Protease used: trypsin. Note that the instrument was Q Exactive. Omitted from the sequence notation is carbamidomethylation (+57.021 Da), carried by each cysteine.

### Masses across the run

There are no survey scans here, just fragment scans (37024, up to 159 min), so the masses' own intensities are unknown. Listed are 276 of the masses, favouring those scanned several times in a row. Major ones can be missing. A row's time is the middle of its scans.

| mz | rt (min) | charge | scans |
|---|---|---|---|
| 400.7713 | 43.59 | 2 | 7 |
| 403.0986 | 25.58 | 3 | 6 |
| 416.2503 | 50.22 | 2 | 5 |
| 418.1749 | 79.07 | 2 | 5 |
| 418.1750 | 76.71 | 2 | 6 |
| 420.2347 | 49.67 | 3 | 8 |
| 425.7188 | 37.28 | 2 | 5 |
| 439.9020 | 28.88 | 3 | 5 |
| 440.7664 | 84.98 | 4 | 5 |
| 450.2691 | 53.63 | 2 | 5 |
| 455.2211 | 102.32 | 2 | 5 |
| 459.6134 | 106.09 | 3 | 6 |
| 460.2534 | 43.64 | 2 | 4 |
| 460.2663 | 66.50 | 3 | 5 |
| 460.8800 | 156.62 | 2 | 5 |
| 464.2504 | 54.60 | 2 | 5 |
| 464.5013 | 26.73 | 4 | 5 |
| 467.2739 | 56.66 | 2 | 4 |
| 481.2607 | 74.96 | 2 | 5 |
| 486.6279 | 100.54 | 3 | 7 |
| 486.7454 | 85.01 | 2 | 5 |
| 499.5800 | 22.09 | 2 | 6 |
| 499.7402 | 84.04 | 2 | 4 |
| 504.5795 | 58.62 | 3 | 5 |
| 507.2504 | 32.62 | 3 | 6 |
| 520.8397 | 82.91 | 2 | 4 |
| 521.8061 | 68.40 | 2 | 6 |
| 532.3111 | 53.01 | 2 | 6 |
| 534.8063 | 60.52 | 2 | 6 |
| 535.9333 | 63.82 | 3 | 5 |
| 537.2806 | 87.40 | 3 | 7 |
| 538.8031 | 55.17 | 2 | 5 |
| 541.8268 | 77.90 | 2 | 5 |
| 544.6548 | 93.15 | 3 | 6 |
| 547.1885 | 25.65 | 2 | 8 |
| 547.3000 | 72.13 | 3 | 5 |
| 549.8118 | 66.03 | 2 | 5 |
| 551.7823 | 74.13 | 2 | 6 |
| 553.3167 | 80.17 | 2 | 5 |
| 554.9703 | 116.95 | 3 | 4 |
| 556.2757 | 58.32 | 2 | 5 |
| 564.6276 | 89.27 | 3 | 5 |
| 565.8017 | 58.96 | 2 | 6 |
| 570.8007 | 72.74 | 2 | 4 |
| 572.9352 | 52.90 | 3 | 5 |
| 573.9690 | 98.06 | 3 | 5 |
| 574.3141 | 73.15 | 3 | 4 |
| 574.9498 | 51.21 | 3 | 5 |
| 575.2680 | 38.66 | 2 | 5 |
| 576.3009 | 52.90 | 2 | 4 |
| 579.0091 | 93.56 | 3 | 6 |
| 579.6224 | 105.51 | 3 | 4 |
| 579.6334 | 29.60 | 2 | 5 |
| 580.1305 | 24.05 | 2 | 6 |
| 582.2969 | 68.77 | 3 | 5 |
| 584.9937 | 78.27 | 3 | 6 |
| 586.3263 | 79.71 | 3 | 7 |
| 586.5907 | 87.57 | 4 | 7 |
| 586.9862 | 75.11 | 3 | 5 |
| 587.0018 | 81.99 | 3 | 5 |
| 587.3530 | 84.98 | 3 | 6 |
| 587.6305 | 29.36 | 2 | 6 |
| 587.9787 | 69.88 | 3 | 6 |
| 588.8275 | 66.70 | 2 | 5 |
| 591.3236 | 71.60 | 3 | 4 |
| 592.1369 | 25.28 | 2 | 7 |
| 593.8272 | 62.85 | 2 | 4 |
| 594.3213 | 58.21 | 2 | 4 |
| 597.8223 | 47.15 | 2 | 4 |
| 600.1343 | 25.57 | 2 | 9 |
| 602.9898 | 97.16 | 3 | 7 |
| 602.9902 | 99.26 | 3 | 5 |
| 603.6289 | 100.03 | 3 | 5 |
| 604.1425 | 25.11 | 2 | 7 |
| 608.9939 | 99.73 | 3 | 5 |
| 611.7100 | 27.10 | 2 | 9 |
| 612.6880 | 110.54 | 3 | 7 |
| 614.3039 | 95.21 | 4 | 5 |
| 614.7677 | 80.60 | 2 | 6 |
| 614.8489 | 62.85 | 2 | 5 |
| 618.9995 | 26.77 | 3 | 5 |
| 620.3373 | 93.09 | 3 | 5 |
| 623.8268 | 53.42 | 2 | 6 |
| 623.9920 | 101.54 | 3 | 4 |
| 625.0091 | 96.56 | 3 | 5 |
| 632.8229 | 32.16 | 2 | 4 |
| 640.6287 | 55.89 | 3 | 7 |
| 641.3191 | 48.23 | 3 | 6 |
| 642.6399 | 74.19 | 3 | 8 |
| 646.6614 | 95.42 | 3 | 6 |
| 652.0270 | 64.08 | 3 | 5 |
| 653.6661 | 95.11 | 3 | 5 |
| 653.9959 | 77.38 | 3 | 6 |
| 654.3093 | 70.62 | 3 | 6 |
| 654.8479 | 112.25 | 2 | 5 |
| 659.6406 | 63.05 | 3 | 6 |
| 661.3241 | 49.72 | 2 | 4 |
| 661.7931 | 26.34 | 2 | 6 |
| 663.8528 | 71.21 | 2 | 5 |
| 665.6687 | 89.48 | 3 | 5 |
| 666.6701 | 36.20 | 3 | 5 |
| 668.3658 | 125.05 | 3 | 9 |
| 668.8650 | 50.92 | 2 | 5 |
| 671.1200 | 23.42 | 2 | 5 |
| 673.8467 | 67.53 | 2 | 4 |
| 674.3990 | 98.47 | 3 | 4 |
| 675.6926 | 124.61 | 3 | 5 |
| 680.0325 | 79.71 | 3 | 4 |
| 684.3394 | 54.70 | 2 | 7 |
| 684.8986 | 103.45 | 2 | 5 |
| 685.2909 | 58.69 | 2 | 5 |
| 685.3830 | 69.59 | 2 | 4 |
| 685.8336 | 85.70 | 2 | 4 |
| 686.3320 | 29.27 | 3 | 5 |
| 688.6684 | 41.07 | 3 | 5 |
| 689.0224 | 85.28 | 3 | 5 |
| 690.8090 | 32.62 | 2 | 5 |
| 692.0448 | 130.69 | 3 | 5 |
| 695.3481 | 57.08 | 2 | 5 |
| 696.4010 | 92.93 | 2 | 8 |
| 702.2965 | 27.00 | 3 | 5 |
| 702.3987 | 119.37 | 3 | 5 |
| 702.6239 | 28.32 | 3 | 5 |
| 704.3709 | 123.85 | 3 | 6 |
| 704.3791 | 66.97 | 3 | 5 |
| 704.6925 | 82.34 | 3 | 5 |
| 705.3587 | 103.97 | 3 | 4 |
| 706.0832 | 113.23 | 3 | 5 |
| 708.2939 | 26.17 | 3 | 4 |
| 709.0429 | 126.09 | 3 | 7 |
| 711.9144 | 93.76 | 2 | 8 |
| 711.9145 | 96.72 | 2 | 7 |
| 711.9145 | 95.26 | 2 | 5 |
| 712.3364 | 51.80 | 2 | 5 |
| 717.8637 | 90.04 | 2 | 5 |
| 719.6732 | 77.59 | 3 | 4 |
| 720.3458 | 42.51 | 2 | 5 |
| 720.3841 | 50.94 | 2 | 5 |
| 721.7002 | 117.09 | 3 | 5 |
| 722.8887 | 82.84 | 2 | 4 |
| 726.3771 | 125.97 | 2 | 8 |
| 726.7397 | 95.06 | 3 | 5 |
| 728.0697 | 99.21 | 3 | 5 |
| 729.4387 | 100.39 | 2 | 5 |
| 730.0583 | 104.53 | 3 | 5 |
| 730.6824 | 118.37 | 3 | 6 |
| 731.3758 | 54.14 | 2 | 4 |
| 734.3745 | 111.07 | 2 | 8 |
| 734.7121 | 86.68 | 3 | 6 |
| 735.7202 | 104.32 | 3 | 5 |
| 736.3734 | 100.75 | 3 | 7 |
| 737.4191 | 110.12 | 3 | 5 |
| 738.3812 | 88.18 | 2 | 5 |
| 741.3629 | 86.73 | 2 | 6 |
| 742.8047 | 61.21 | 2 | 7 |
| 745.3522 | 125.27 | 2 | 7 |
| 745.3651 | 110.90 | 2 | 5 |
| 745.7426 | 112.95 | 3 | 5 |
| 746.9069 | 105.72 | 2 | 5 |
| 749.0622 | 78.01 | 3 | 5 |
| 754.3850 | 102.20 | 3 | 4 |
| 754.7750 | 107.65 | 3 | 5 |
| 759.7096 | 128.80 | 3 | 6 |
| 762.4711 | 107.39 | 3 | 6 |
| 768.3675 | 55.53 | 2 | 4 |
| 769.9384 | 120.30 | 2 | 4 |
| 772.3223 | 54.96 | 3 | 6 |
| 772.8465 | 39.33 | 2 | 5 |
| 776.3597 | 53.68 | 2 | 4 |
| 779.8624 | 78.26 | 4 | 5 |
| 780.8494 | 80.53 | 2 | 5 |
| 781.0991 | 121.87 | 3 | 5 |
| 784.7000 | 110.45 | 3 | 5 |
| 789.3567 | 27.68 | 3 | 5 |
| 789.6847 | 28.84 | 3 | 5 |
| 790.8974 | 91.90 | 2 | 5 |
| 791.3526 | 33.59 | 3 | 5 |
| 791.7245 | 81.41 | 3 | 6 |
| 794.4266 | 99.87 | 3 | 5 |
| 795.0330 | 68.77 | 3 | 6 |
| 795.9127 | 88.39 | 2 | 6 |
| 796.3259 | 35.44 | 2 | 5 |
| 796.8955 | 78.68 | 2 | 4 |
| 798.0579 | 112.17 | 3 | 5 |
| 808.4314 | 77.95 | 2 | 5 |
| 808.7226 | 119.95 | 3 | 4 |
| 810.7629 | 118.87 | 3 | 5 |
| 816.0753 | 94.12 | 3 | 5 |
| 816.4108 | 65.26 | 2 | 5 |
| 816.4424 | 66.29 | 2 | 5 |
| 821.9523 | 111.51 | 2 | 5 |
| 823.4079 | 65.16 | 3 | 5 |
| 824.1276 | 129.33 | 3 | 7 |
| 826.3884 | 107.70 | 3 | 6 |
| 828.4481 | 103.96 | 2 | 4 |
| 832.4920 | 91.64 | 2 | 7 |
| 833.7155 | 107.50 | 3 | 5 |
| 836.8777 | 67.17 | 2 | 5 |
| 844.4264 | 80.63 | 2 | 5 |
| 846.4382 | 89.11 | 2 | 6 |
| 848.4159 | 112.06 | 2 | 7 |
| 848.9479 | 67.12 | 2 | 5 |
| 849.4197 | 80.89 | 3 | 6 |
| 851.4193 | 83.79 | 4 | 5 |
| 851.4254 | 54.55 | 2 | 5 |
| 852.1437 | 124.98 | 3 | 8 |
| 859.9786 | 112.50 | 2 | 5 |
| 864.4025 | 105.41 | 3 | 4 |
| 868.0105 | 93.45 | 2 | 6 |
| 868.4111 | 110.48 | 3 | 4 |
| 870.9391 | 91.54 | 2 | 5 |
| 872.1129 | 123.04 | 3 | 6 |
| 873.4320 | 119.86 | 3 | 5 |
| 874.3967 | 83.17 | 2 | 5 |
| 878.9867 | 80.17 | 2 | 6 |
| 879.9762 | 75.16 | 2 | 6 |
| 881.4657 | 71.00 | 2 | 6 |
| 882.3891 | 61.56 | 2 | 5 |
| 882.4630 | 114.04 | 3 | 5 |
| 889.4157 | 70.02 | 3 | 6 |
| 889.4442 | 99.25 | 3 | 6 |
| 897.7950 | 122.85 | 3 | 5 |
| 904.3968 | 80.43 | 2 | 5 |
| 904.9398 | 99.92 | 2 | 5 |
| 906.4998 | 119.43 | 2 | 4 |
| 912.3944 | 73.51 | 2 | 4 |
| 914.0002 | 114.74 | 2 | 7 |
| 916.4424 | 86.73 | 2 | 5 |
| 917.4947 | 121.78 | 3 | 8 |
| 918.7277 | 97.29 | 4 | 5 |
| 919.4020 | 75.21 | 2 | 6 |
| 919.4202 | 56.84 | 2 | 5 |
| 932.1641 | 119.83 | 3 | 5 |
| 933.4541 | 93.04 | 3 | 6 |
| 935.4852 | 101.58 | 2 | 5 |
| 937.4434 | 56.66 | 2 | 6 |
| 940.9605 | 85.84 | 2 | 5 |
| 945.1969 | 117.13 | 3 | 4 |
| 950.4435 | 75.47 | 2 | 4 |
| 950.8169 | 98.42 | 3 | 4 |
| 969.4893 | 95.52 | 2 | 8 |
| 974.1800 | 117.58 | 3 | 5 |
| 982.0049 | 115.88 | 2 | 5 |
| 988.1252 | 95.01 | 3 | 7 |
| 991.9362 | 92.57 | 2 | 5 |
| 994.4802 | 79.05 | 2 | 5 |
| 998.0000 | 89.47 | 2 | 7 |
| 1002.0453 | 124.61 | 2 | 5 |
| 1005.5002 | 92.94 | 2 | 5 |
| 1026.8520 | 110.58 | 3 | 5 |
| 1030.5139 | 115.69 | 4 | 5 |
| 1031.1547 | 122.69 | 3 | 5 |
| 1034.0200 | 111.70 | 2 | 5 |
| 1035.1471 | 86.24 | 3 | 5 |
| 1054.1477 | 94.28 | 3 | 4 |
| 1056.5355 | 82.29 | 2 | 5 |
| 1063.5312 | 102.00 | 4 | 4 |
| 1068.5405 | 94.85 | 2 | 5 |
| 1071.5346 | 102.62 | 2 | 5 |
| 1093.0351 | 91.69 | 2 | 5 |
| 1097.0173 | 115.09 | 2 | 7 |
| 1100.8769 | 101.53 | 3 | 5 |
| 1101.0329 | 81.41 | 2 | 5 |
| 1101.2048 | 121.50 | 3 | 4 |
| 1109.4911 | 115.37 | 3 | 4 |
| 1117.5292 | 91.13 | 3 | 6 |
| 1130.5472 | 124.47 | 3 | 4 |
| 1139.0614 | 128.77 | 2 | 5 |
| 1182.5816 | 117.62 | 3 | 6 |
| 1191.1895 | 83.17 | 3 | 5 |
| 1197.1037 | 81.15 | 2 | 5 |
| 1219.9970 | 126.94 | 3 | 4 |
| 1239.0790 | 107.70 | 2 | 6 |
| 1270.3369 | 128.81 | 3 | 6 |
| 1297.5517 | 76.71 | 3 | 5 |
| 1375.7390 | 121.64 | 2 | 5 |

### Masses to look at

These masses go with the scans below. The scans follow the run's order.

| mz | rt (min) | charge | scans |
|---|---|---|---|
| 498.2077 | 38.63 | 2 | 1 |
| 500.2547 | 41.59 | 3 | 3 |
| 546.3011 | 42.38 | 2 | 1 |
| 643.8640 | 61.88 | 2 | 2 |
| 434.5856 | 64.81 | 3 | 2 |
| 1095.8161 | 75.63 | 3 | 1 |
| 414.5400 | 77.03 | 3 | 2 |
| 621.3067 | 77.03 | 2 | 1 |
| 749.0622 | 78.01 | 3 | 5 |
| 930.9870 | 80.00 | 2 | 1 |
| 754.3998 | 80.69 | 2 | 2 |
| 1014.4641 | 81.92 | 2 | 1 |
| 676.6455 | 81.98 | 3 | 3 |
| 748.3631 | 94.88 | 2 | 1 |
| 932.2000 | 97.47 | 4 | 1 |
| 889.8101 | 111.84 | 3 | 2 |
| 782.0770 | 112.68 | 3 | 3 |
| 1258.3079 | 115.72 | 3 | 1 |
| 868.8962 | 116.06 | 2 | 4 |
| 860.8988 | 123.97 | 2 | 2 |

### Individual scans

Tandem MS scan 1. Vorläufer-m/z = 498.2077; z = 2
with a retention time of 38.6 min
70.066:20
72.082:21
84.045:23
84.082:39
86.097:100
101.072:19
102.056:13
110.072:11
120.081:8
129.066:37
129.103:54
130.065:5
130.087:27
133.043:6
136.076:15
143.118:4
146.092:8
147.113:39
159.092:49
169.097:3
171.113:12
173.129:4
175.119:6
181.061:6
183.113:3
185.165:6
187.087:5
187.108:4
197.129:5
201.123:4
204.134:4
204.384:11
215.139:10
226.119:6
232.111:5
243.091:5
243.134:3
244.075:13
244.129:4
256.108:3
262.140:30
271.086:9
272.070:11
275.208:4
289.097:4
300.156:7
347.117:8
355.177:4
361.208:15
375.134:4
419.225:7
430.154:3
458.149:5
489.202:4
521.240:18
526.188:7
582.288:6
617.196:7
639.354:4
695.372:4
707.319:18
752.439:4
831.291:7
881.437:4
Peaks accounted for: 72.082 [imm(V)], 84.045 [imm(Q-NH3)], 84.082 [imm(K-NH3)], 101.072 [a1], 129.103 [y1-H2O], 130.087 [y1-NH3], 133.043 [imm(C(cam))], 147.113 [y1], 159.092 [imm(W)], 244.129 [y2-H2O], 262.140 [y2], 271.086 [b2-H2O], 272.070 [b2-NH3], 289.097 [b2], 361.208 [y3], 375.134 [internal CVD], 458.149 [b3-NH3], 489.202 [precursor-H2O++], 521.240 [y4], 617.196 [b4-H2O], 707.319 [y5], 831.291 [b6-H2O]
Peptide: QCWCVDK - fairly confident

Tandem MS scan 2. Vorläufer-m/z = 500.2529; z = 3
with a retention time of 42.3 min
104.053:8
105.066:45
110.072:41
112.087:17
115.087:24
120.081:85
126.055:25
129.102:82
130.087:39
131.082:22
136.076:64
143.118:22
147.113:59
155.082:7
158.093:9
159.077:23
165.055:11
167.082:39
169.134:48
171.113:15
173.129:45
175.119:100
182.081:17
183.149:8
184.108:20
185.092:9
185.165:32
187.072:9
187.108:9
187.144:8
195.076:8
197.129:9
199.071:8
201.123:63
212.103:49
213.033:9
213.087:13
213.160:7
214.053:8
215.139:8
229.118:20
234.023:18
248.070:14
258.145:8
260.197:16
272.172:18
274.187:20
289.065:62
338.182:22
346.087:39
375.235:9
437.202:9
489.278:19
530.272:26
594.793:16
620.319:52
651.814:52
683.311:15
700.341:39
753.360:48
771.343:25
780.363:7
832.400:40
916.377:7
Peaks accounted for: 104.053 [imm(M)], 112.087 [imm(R-NH3)], 158.093 [y1-NH3], 169.134 [a2], 175.119 [y1], 197.129 [b2], 375.235 [y3], 489.278 [y4], 530.272 [y9++], 594.793 [y10++], 620.319 [y5], 651.814 [y11++], 700.341 [y12++], 832.400 [y7]
Peptide: VPNEARPDMNSLR - confident

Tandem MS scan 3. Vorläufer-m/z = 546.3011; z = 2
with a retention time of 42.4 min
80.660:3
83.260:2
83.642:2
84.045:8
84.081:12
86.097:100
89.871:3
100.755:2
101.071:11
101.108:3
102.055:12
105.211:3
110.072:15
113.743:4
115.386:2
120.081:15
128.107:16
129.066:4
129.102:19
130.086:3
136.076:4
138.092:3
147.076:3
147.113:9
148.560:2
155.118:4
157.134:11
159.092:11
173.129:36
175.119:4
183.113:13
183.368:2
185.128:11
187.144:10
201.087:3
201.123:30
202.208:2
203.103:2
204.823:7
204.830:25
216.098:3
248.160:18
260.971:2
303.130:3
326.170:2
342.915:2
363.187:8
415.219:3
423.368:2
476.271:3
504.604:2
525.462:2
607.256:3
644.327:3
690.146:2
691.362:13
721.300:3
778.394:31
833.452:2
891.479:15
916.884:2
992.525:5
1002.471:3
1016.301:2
Peaks accounted for: 84.045 [imm(Q-NH3)], 84.081 [imm(K-NH3)], 86.097 [imm(L/I)], 101.071 [imm(Q)], 101.108 [imm(K)], 129.102 [y1-H2O], 130.086 [y1-NH3], 147.113 [y1], 173.129 [a2], 183.113 [b2-H2O], 201.123 [b2], 216.098 [internal SQ], 248.160 [y2], 303.130 [internal SSQ], 363.187 [y3], 476.271 [y4], 691.362 [y6], 778.394 [y7], 891.479 [y8], 992.525 [y9]
Peptide: VTLSSQIDTK - confident

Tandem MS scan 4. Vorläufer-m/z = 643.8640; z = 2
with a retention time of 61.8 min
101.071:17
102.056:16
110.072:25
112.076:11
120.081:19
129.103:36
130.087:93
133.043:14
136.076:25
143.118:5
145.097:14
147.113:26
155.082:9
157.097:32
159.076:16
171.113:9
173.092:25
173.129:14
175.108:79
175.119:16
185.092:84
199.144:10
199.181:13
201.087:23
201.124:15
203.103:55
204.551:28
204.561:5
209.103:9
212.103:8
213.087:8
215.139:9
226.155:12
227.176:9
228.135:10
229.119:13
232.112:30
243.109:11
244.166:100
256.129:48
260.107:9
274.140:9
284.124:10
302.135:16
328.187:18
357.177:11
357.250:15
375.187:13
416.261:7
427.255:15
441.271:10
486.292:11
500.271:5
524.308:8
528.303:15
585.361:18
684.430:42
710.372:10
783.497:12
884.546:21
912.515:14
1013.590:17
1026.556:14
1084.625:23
Peaks accounted for: 102.056 [imm(E)], 129.103 [y1-H2O], 130.087 [y1-NH3], 145.097 [internal TA-CO], 147.113 [y1], 155.082 [internal TA-H2O], 173.092 [internal TA], 173.129 [internal TV-CO], 175.108 [a2], 185.092 [b2-H2O], 199.144 [internal VV], 201.087 [internal AE], 201.124 [internal TV], 203.103 [b2], 226.155 [y2-H2O], 229.119 [internal VE], 244.166 [y2], 256.129 [b3-H2O], 274.140 [b3], 284.124 [internal TAE-H2O], 302.135 [internal TAE], 328.187 [internal VVE], 357.250 [y3], 427.255 [internal VVVE], 441.271 [internal VVEI], 486.292 [y4], 585.361 [y5], 684.430 [y6], 783.497 [y7], 884.546 [y8], 1013.590 [y9], 1084.625 [y10]
Peptide: TTAETVVVEIPK - confident

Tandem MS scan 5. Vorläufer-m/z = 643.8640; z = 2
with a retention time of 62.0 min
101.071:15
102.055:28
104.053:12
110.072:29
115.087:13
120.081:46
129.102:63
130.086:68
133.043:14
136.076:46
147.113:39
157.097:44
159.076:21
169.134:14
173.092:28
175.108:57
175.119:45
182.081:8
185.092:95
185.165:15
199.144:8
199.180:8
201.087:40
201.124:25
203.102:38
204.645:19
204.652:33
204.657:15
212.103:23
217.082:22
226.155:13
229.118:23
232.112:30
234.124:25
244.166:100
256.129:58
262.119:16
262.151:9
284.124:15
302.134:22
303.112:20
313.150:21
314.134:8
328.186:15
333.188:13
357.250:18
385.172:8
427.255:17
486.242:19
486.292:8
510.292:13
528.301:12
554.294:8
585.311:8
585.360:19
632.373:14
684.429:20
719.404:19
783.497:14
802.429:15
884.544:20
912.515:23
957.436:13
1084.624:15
Same precursor as scan 4 and at about the same time. Recurring here: that scan's y2, y3, y4, y5, y6, y7, y8 and y10.
Peaks accounted for: 102.055 [imm(E)], 129.102 [y1-H2O], 130.086 [y1-NH3], 147.113 [y1], 175.108 [a2], 185.092 [b2-H2O], 203.102 [b2], 226.155 [y2-H2O], 244.166 [y2], 256.129 [b3-H2O], 284.124 [internal TAE-H2O], 302.134 [internal TAE], 328.186 [internal VVE], 357.250 [y3], 385.172 [b4-H2O], 427.255 [internal VVVE], 486.292 [y4], 585.360 [y5], 684.429 [y6], 783.497 [y7], 884.544 [y8], 1084.624 [y10]
Peptide: TTAETVVVEIPK - confident

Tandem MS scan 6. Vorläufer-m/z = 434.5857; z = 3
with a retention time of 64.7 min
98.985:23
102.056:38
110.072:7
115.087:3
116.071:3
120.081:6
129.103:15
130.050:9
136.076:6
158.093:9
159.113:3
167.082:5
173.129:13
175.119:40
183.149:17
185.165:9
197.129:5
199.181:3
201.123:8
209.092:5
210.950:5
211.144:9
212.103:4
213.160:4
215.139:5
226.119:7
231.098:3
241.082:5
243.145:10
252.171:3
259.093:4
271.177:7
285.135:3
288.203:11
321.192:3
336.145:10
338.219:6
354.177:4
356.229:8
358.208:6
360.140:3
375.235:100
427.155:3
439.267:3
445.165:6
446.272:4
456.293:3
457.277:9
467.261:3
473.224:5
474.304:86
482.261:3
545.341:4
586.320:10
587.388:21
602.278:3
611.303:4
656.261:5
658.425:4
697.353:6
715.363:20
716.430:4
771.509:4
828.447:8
Peaks accounted for: 102.056 [imm(E)], 158.093 [y1-NH3], 173.129 [internal SI-CO], 175.119 [y1], 185.165 [internal LV-CO], 197.129 [internal LT-H2O], 201.123 [internal SI], 213.160 [internal LV], 215.139 [internal LT], 226.119 [b2-NH3], 231.098 [internal TE], 241.082 [internal EE-H2O], 243.145 [b2], 259.093 [internal EE], 271.177 [y2-NH3], 288.203 [y2], 338.219 [b3-H2O], 356.229 [b3], 358.208 [y3-NH3], 360.140 [internal TEE], 375.235 [y3], 439.267 [b4-H2O], 456.293 [y4-H2O], 457.277 [b4], 473.224 [internal LTEE], 474.304 [y4], 586.320 [b5], 587.388 [y5], 697.353 [b6-H2O], 715.363 [b6], 716.430 [y6], 828.447 [b7]
Peptide: NKLTEELVSIR - confident

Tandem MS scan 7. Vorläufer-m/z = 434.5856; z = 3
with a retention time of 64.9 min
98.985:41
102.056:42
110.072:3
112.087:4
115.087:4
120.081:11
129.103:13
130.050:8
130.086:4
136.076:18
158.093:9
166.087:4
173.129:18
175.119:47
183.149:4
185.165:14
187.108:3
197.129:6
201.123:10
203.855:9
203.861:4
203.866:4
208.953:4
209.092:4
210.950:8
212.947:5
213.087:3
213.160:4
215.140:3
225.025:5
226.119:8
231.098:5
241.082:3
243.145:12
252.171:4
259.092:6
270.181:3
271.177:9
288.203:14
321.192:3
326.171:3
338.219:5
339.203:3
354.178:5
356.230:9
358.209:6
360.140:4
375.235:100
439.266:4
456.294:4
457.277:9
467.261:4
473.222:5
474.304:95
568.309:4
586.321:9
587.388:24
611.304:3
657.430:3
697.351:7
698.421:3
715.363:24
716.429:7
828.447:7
Same precursor as scan 6 and at about the same time. Shared peaks include scan 6's b6, b7, y1, y2, y3, y4, y5 and y6.
Peaks accounted for: 102.056 [imm(E)], 112.087 [imm(R-NH3)], 158.093 [y1-NH3], 173.129 [internal SI-CO], 175.119 [y1], 185.165 [internal LV-CO], 187.108 [internal VS], 197.129 [internal LT-H2O], 201.123 [internal SI], 213.087 [internal TE-H2O], 213.160 [internal LV], 215.140 [internal LT], 226.119 [b2-NH3], 231.098 [internal TE], 241.082 [internal EE-H2O], 243.145 [b2], 259.092 [internal EE], 271.177 [y2-NH3], 288.203 [y2], 338.219 [b3-H2O], 339.203 [b3-NH3], 356.230 [b3], 358.209 [y3-NH3], 360.140 [internal TEE], 375.235 [y3], 439.266 [b4-H2O], 456.294 [y4-H2O], 457.277 [b4], 473.222 [internal LTEE], 474.304 [y4], 568.309 [b5-H2O], 586.321 [b5], 587.388 [y5], 697.351 [b6-H2O], 698.421 [y6-H2O], 715.363 [b6], 716.429 [y6], 828.447 [b7]
Peptide: NKLTEELVSIR - confident

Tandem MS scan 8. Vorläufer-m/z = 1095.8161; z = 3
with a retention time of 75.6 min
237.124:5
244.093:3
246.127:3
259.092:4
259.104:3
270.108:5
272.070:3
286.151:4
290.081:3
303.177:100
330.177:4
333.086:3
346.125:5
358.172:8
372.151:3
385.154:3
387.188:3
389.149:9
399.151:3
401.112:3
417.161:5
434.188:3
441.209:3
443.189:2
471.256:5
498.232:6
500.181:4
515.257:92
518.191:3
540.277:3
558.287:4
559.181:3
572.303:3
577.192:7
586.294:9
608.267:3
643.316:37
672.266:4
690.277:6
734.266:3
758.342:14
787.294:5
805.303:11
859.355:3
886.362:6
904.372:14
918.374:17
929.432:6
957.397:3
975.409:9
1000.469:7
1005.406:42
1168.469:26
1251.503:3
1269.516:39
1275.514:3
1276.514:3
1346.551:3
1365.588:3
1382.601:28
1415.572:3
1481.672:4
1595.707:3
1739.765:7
Peaks accounted for: 244.093 [internal NE], 259.092 [internal EE], 259.104 [internal GSN], 270.108 [b3-H2O], 272.070 [internal EC-H2O], 286.151 [y2-NH3], 290.081 [internal EC], 303.177 [y2], 333.086 [internal CDG], 346.125 [internal SEE], 358.172 [internal GSNV], 372.151 [internal AGNE], 389.149 [internal CLD], 399.151 [b4-H2O], 417.161 [b4], 498.232 [y4-NH3], 515.257 [y4], 518.191 [internal ECLD], 559.181 [b5-H2O], 577.192 [b5], 586.294 [y5], 643.316 [y6], 672.266 [b6-H2O], 690.277 [b6], 758.342 [y7], 787.294 [b7-H2O], 805.303 [b7], 886.362 [b8-H2O], 904.372 [b8], 918.374 [y8], 957.397 [b9-H2O], 975.409 [b9], 1005.406 [y9], 1168.469 [y10], 1251.503 [y11-H2O], 1269.516 [y11], 1275.514 [b12], 1276.514 [b12 isotope], 1346.551 [b13], 1382.601 [y12], 1415.572 [b14-H2O], 1481.672 [y13], 1595.707 [y14], 1739.765 [y16]
Peptide: ASEECLDVAGNEASIGSNVLTYSCDGAPDQR - confident

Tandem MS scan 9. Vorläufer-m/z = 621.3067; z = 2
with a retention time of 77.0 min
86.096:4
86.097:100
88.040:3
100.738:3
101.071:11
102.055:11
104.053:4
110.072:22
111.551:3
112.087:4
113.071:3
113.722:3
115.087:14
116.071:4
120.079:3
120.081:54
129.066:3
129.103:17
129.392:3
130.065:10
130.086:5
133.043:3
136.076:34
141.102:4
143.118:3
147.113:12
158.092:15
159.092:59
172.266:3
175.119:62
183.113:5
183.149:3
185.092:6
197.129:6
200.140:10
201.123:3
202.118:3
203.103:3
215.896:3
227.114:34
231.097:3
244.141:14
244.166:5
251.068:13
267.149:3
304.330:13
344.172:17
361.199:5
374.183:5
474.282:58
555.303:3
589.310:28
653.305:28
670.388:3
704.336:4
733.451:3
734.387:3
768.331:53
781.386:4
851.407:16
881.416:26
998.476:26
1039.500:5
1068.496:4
Peaks accounted for: 86.096 [imm(L/I)], 88.040 [imm(D)], 112.087 [imm(R-NH3)], 120.081 [imm(F)], 158.092 [y1-NH3], 159.092 [imm(W)], 175.119 [y1], 227.114 [b2-NH3], 244.141 [b2], 344.172 [y2-NH3], 361.199 [y2], 374.183 [b3-NH3], 474.282 [y3], 589.310 [y4], 653.305 [b5], 704.336 [y5], 768.331 [b6], 851.407 [y6], 881.416 [b7], 998.476 [y7]
Peptide: SRFFDDLWR - confident

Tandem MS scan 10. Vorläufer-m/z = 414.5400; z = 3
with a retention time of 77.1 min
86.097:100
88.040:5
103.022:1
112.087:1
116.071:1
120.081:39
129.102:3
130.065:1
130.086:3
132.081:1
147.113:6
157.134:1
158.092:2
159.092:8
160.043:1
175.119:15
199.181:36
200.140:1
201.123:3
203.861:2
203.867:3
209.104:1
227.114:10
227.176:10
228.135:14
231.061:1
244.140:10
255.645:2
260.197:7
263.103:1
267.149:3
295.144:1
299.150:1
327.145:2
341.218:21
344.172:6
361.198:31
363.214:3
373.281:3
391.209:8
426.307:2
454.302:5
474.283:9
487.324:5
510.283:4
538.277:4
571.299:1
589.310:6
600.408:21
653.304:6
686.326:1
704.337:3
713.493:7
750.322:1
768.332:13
Same neutral mass as scan 9, at another charge and at about the same time. Shared peaks include scan 9's b2, b5, b6, y1, y2, y3, y4 and y5.
Peaks accounted for: 86.097 [imm(L/I)], 88.040 [imm(D)], 112.087 [imm(R-NH3)], 120.081 [imm(F)], 158.092 [y1-NH3], 159.092 [imm(W)], 175.119 [y1], 227.114 [b2-NH3], 231.061 [internal DD], 244.140 [b2], 263.103 [internal FD], 267.149 [internal FF-CO], 295.144 [internal FF], 344.172 [y2-NH3], 361.198 [y2], 363.214 [a3], 391.209 [b3], 474.283 [y3], 510.283 [a4], 538.277 [b4], 571.299 [y4-H2O], 589.310 [y4], 653.304 [b5], 686.326 [y5-H2O], 704.337 [y5], 750.322 [b6-H2O], 768.332 [b6]
Peptide: SRFFDDLWR - confident

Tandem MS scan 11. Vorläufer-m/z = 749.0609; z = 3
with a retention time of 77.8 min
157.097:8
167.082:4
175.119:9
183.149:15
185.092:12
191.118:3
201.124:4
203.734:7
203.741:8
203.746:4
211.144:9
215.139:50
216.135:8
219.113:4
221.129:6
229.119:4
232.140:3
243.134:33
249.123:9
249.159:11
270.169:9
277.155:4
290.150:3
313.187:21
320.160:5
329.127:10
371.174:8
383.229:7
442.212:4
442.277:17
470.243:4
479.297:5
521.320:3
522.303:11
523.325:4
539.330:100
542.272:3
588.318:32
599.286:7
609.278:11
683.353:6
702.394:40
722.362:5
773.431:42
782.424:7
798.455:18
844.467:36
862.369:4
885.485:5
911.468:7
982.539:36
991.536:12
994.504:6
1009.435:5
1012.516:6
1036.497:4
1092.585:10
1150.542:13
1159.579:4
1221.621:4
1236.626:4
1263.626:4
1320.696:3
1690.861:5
Peaks accounted for: 249.159 [a2], 277.155 [b2], 542.272 [b4], 588.318 [y5], 798.455 [y7], 885.485 [y8], 982.539 [y9], 1036.497 [b8], 1150.542 [b9], 1263.626 [b10]
Peptide: IYQHPPWNNIPSPLPACIK - confident

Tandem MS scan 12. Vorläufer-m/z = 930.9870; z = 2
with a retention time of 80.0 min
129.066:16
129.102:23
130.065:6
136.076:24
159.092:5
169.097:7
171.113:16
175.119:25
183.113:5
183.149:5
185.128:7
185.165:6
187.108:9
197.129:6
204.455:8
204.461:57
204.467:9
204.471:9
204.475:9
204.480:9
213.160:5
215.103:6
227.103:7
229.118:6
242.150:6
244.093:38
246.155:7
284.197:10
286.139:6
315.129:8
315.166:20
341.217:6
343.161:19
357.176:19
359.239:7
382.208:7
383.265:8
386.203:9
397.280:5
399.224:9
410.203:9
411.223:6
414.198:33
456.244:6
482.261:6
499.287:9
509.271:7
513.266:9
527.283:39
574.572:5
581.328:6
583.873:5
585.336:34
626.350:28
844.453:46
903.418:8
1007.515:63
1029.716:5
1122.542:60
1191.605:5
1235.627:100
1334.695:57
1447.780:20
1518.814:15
Peaks accounted for: 129.066 [b2], 136.076 [imm(Y)], 171.113 [internal VA], 175.119 [y1], 185.128 [internal AL], 185.165 [internal LV-CO], 187.108 [internal DV-CO], 213.160 [internal LV], 215.103 [internal DV], 227.103 [internal PE], 229.118 [internal ID], 244.093 [b3], 246.155 [y2], 284.197 [internal VAL], 286.139 [internal ADV], 315.166 [a4], 343.161 [b4], 357.176 [internal ADVA], 359.239 [y3], 383.265 [internal VALV], 386.203 [a5], 397.280 [internal ALVI], 399.224 [internal DVAL], 411.223 [internal PEIA], 414.198 [b5], 499.287 [a6], 509.271 [b6-H2O], 527.283 [b6], 585.336 [y5], 626.350 [b7], 844.453 [y8], 1007.515 [y9], 1122.542 [y10], 1235.627 [y11], 1334.695 [y12], 1447.780 [y13], 1518.814 [y14]
Peptide: GADVALVIDYGTTPEIAR - confident

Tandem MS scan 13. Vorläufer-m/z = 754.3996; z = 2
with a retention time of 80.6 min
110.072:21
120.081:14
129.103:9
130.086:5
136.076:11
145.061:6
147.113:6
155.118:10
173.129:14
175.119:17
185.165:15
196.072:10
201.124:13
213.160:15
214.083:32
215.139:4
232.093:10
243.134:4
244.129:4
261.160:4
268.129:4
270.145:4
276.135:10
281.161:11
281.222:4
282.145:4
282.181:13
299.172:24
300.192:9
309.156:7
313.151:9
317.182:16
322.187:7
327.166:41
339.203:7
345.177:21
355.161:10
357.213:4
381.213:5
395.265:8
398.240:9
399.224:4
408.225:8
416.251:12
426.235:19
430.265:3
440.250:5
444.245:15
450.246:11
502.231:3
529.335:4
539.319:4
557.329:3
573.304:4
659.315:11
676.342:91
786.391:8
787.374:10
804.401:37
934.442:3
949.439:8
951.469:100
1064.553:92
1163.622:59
Peaks accounted for: 120.081 [imm(F)], 145.061 [b2], 173.129 [internal SI-CO], 175.119 [y1], 185.165 [internal IV-CO], 201.124 [internal SI], 213.160 [internal IV], 214.083 [b3-H2O], 232.093 [b3], 261.160 [internal LF], 276.135 [internal FQ], 282.181 [internal SIV-H2O], 300.192 [internal SIV], 317.182 [a4], 322.187 [y2], 327.166 [b4-H2O], 345.177 [b4], 355.161 [internal QPE], 416.251 [a5], 426.235 [b5-H2O], 444.245 [b5], 450.246 [y3], 502.231 [internal FQPE], 529.335 [a6], 539.319 [b6-H2O], 557.329 [b6], 573.304 [y9-H2O++], 659.315 [y5-NH3], 676.342 [y5], 786.391 [y6-H2O], 787.374 [y6-NH3], 804.401 [y6], 934.442 [y7-NH3], 951.469 [y7], 1064.553 [y8], 1163.622 [y9]
Peptide: GSSIVLFQPEQFR - leaning

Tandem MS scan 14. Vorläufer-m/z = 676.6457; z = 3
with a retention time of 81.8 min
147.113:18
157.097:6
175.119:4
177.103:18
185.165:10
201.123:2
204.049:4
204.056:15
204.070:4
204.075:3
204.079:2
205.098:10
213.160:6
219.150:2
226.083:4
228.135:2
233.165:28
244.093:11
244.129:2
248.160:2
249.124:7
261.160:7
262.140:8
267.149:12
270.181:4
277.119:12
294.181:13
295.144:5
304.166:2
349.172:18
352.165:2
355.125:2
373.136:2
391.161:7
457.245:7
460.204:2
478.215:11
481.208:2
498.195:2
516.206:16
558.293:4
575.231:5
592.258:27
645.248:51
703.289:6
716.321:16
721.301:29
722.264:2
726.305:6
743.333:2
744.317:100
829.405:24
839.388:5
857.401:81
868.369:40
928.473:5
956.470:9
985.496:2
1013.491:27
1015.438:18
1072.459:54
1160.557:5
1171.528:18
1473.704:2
Peaks accounted for: 147.113 [y1], 157.097 [internal VG], 177.103 [internal GF-CO], 185.165 [internal VI-CO], 205.098 [internal GF], 213.160 [internal VI], 226.083 [internal EN-H2O], 244.093 [internal EN], 244.129 [y2-H2O], 249.124 [internal FE-CO], 262.140 [y2], 267.149 [internal FF-CO], 270.181 [internal IVG], 277.119 [internal FE], 295.144 [internal FF], 304.166 [internal VGF], 349.172 [y3], 352.165 [internal GFF], 355.125 [internal ENE-H2O], 373.136 [internal ENE], 391.161 [internal FEN], 460.204 [y4-H2O], 478.215 [y4], 481.208 [internal GFFE], 498.195 [b4-H2O], 516.206 [b4], 575.231 [y5-NH3], 592.258 [y5], 645.248 [b5], 703.289 [y6-H2O], 716.321 [a6], 721.301 [y6], 726.305 [b6-H2O], 744.317 [b6], 829.405 [a7], 839.388 [b7-H2O], 857.401 [b7], 868.369 [y7], 928.473 [a8], 956.470 [b8], 985.496 [a9], 1013.491 [b9], 1015.438 [y8], 1072.459 [y9], 1160.557 [b10], 1171.528 [y10]
Peptide: ERDDEVIVGFFENESDK - confident

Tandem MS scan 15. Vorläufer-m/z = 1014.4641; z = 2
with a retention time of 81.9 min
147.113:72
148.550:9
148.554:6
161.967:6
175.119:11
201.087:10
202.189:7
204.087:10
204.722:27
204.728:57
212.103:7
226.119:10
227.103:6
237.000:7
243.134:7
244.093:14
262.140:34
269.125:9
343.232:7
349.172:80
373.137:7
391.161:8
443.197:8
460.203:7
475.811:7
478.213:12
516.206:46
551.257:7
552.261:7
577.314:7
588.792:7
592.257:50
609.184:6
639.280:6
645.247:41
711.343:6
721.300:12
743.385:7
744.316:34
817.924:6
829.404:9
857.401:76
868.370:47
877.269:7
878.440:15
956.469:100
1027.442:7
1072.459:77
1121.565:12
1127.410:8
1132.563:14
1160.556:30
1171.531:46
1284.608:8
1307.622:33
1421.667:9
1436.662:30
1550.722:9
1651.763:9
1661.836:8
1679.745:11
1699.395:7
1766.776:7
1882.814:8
The same neutral mass as scan 14, at another charge and at about the same time. Shared peaks include scan 14's y2, y3, y4, y5, y6, y7, y9 and y10.
Peaks accounted for: 147.113 [y1], 244.093 [internal EN], 262.140 [y2], 269.125 [b2-NH3], 349.172 [y3], 373.137 [internal ENE], 391.161 [internal FEN], 460.203 [y4-H2O], 478.213 [y4], 516.206 [b4], 592.257 [y5], 645.247 [b5], 721.300 [y6], 744.316 [b6], 829.404 [a7], 857.401 [b7], 868.370 [y7], 956.469 [b8], 1072.459 [y9], 1132.563 [a10], 1160.556 [b10], 1171.531 [y10], 1284.608 [y11], 1307.622 [b11], 1436.662 [b12], 1550.722 [b13], 1651.763 [a14], 1679.745 [b14], 1766.776 [b15]
Peptide: ERDDEVIVGFFENESDK - confident

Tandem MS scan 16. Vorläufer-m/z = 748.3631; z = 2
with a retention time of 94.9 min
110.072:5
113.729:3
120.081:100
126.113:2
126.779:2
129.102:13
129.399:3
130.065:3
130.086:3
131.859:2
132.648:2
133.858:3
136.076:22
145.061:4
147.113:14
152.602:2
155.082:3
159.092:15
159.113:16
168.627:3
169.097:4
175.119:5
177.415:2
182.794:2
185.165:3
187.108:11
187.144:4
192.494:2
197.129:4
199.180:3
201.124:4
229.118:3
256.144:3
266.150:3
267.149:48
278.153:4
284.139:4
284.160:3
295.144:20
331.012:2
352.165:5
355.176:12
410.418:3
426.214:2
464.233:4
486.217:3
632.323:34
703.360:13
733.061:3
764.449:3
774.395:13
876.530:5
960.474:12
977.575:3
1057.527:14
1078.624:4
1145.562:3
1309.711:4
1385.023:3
Peaks accounted for: 120.081 [imm(F)], 129.102 [y1-H2O], 130.086 [y1-NH3], 145.061 [internal GS], 147.113 [y1], 159.092 [imm(W)], 169.097 [internal AP], 256.144 [internal PW-CO], 267.149 [a2], 278.153 [y2], 284.139 [internal PW], 295.144 [b2], 352.165 [b3], 355.176 [internal PWA], 426.214 [internal PWAA], 464.233 [y3], 486.217 [internal PAWM], 632.323 [y5], 703.360 [y6], 774.395 [y7], 960.474 [y8], 1057.527 [y9]
Peptide: FFGSPWAAPAWMK - confident

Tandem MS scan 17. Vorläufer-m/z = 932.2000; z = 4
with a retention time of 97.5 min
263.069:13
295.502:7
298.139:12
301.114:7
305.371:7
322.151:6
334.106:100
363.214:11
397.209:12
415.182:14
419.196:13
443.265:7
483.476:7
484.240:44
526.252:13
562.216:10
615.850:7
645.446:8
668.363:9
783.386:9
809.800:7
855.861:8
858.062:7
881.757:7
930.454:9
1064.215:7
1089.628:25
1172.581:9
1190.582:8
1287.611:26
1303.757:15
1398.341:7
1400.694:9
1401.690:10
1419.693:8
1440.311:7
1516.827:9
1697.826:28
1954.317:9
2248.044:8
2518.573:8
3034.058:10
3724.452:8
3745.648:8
Peaks accounted for: 263.069 [internal M[Oxidation]D], 298.139 [internal PAE], 322.151 [internal SHP], 334.106 [b3], 397.209 [y3], 415.182 [internal DLDA], 484.240 [y4], 526.252 [internal PAEID], 562.216 [b5], 668.363 [y6], 783.386 [y7], 930.454 [y8], 1172.581 [y10], 1287.611 [y11], 1400.694 [y12], 1401.690 [y12 isotope], 1697.826 [y15]
Peptide: AM[Oxidation]DLDALNN[Deamidated]SHPIEVPVGHPAEIDEIFDAISYSK picked at isotope +1 - tentative; else AM[Oxidation]DLDALN[Deamidated]NSHPIEVPVGHPAEIDEIFDAISYSK picked at isotope +1 - tentative

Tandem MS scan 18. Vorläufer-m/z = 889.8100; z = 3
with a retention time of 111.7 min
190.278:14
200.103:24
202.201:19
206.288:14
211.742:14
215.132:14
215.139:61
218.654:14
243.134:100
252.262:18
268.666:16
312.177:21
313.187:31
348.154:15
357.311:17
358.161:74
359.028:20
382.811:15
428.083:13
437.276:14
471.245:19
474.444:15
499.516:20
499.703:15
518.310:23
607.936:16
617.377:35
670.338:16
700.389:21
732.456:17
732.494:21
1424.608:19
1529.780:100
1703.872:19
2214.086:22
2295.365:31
Peaks accounted for: 215.139 [a2], 243.134 [b2], 312.177 [y2], 313.187 [internal LAQ], 358.161 [internal EID], 471.245 [b4], 700.389 [y5], 1529.780 [y12]
Peptide: LEIDELAQILPTEQNFLLQFHR - tentative

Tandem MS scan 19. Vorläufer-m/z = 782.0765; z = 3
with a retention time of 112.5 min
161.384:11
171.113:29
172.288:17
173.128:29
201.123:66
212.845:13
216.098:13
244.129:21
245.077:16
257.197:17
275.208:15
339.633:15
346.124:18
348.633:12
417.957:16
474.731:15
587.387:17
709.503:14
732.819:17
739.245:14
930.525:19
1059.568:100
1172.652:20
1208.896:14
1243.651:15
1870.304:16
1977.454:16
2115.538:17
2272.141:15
Peaks accounted for: 171.113 [internal GL], 173.128 [a2], 201.123 [b2], 244.129 [internal SVG], 245.077 [internal ED], 257.197 [y2-H2O], 275.208 [y2], 346.124 [internal EDT], 587.387 [y5], 930.525 [y8], 1059.568 [y9], 1172.652 [y10]
Peptide: LSVGLEDTEDLIEDLDQALKK - fairly confident

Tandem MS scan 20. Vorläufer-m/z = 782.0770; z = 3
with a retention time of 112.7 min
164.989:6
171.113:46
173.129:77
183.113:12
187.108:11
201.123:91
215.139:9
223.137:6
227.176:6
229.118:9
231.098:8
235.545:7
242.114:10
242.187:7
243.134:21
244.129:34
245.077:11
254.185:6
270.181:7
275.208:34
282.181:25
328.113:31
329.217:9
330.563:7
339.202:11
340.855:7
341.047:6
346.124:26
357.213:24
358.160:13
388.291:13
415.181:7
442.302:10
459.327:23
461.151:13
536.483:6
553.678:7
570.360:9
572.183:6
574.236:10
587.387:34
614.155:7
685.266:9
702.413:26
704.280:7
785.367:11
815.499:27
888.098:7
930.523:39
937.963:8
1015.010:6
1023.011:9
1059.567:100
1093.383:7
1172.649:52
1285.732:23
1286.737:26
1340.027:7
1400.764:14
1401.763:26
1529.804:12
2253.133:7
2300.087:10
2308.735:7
The same precursor as scan 19 and at about the same time. Recurring here: that scan's b2, y2, y5, y8, y9 and y10.
Peaks accounted for: 171.113 [internal GL], 173.129 [a2], 183.113 [b2-H2O], 187.108 [internal SV], 201.123 [b2], 215.139 [internal LE-CO], 227.176 [internal LI], 229.118 [internal DL], 231.098 [internal TE], 242.187 [internal LK], 243.134 [internal LE], 244.129 [internal SVG], 245.077 [internal ED], 270.181 [internal VGL], 275.208 [y2], 282.181 [b3-H2O], 328.113 [internal EDT-H2O], 329.217 [a4], 339.202 [b4-H2O], 346.124 [internal EDT], 357.213 [b4], 358.160 [internal LED], 388.291 [y3], 415.181 [internal GLED], 442.302 [y4-NH3], 459.327 [y4], 461.151 [internal DTED], 570.360 [y5-NH3], 587.387 [y5], 702.413 [y6], 815.499 [y7], 930.523 [y8], 937.963 [y16++], 1023.011 [y18++], 1059.567 [y9], 1172.649 [y10], 1285.732 [y11], 1286.737 [y11 isotope], 1400.764 [y12], 1529.804 [y13]
Peptide: LSVGLEDTEDLIEDLDQALKK - confident

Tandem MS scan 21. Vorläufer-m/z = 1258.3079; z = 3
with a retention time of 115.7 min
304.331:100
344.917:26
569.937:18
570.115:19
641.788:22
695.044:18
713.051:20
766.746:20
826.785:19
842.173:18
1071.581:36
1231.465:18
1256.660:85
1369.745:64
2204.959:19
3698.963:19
Peaks accounted for: -
Peptide: no peptide assigned

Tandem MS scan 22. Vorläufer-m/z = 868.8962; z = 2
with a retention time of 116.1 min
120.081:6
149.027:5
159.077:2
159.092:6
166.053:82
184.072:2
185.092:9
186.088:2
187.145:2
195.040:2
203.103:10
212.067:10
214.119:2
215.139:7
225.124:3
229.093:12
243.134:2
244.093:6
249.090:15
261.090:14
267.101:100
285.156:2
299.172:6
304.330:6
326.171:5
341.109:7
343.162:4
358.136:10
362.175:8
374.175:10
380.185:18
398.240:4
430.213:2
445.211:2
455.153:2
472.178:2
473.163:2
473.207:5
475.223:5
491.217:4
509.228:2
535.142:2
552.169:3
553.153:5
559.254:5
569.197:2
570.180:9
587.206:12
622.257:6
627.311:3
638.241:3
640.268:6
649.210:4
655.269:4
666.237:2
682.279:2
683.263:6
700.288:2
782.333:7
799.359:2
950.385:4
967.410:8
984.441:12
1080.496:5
Peaks accounted for: 166.053 [y1], 186.088 [internal NA], 187.145 [internal LT-CO], 203.103 [y2-CH4SO], 212.067 [b2-NH3], 214.119 [internal VN], 215.139 [internal LT], 225.124 [internal EL-H2O], 229.093 [b2], 243.134 [internal EL], 244.093 [internal NE], 249.090 [y2-H2O], 261.090 [internal ME], 267.101 [y2], 285.156 [internal VNA], 299.172 [internal NAI], 341.109 [b3-NH3], 343.162 [internal NDI], 358.136 [b3], 362.175 [y3-H2O], 374.175 [internal IME], 380.185 [y3], 398.240 [internal IVNA], 430.213 [internal NAIM], 445.211 [internal AIME], 455.153 [b4-NH3], 472.178 [b4], 473.163 [internal NEND], 475.223 [internal MELT], 491.217 [y4-H2O], 509.228 [y4], 569.197 [b5-H2O], 570.180 [b5-NH3], 587.206 [b5], 622.257 [y5-H2O], 640.268 [y5], 682.279 [b6-H2O], 683.263 [b6-NH3], 700.288 [b6], 782.333 [b7-NH3], 799.359 [b7], 967.410 [b9-NH3], 984.441 [b9], 1080.496 [b10-NH3]
Peptide: NNENDIVNAIMELTM[Oxidation] - confident

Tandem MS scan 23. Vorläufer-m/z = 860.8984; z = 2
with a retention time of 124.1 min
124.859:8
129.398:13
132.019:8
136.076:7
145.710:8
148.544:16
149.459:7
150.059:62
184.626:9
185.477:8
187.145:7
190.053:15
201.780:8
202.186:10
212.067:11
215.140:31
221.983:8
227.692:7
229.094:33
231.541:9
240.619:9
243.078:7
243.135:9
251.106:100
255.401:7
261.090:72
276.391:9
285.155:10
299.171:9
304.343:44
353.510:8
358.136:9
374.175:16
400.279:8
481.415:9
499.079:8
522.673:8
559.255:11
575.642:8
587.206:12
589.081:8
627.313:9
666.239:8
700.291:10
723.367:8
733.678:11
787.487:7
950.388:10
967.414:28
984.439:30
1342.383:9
Relative to scan 22, the neutral mass is about 16.00 Da lighter. Shared peaks include that scan's b2, b3, b5, b6 and b9. Moved by the same mass: that scan's y1 to 150.059, y2 to 251.106.
Peaks accounted for: 150.059 [y1], 212.067 [b2-NH3], 229.094 [b2], 251.106 [y2], 285.155 [internal VNA], 299.171 [internal NAI], 358.136 [b3], 374.175 [internal IME], 587.206 [b5], 700.291 [b6], 967.414 [b9-NH3], 984.439 [b9]
Peptide: NNENDIVNAIMELTM - confident

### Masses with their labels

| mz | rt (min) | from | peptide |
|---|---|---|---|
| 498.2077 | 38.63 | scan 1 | QCWCVDK |
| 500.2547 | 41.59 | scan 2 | VPNEARPDMNSLR |
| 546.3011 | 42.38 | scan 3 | VTLSSQIDTK |
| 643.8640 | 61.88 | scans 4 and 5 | TTAETVVVEIPK |
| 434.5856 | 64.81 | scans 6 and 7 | NKLTEELVSIR |
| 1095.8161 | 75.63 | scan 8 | ASEECLDVAGNEASIGSNVLTYSCDGAPDQR |
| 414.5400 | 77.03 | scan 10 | SRFFDDLWR |
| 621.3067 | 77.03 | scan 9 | SRFFDDLWR |
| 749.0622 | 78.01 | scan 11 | IYQHPPWNNIPSPLPACIK |
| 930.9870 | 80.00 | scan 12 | GADVALVIDYGTTPEIAR |
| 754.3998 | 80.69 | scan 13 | GSSIVLFQPEQFR (uncertain) |
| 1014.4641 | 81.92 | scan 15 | ERDDEVIVGFFENESDK |
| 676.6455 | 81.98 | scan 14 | ERDDEVIVGFFENESDK |
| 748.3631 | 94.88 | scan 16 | FFGSPWAAPAWMK |
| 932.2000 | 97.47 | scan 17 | AM[Oxidation]DLDALNN[Deamidated]SHPIEVPVGHPAEIDEIFDAISYSK picked at isotope +1 (uncertain) |
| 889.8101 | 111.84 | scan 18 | LEIDELAQILPTEQNFLLQFHR (uncertain) |
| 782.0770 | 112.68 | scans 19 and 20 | LSVGLEDTEDLIEDLDQALKK |
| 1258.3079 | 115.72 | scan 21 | unlabelled |
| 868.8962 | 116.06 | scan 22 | NNENDIVNAIMELTM[Oxidation] |
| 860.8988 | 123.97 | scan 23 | NNENDIVNAIMELTM |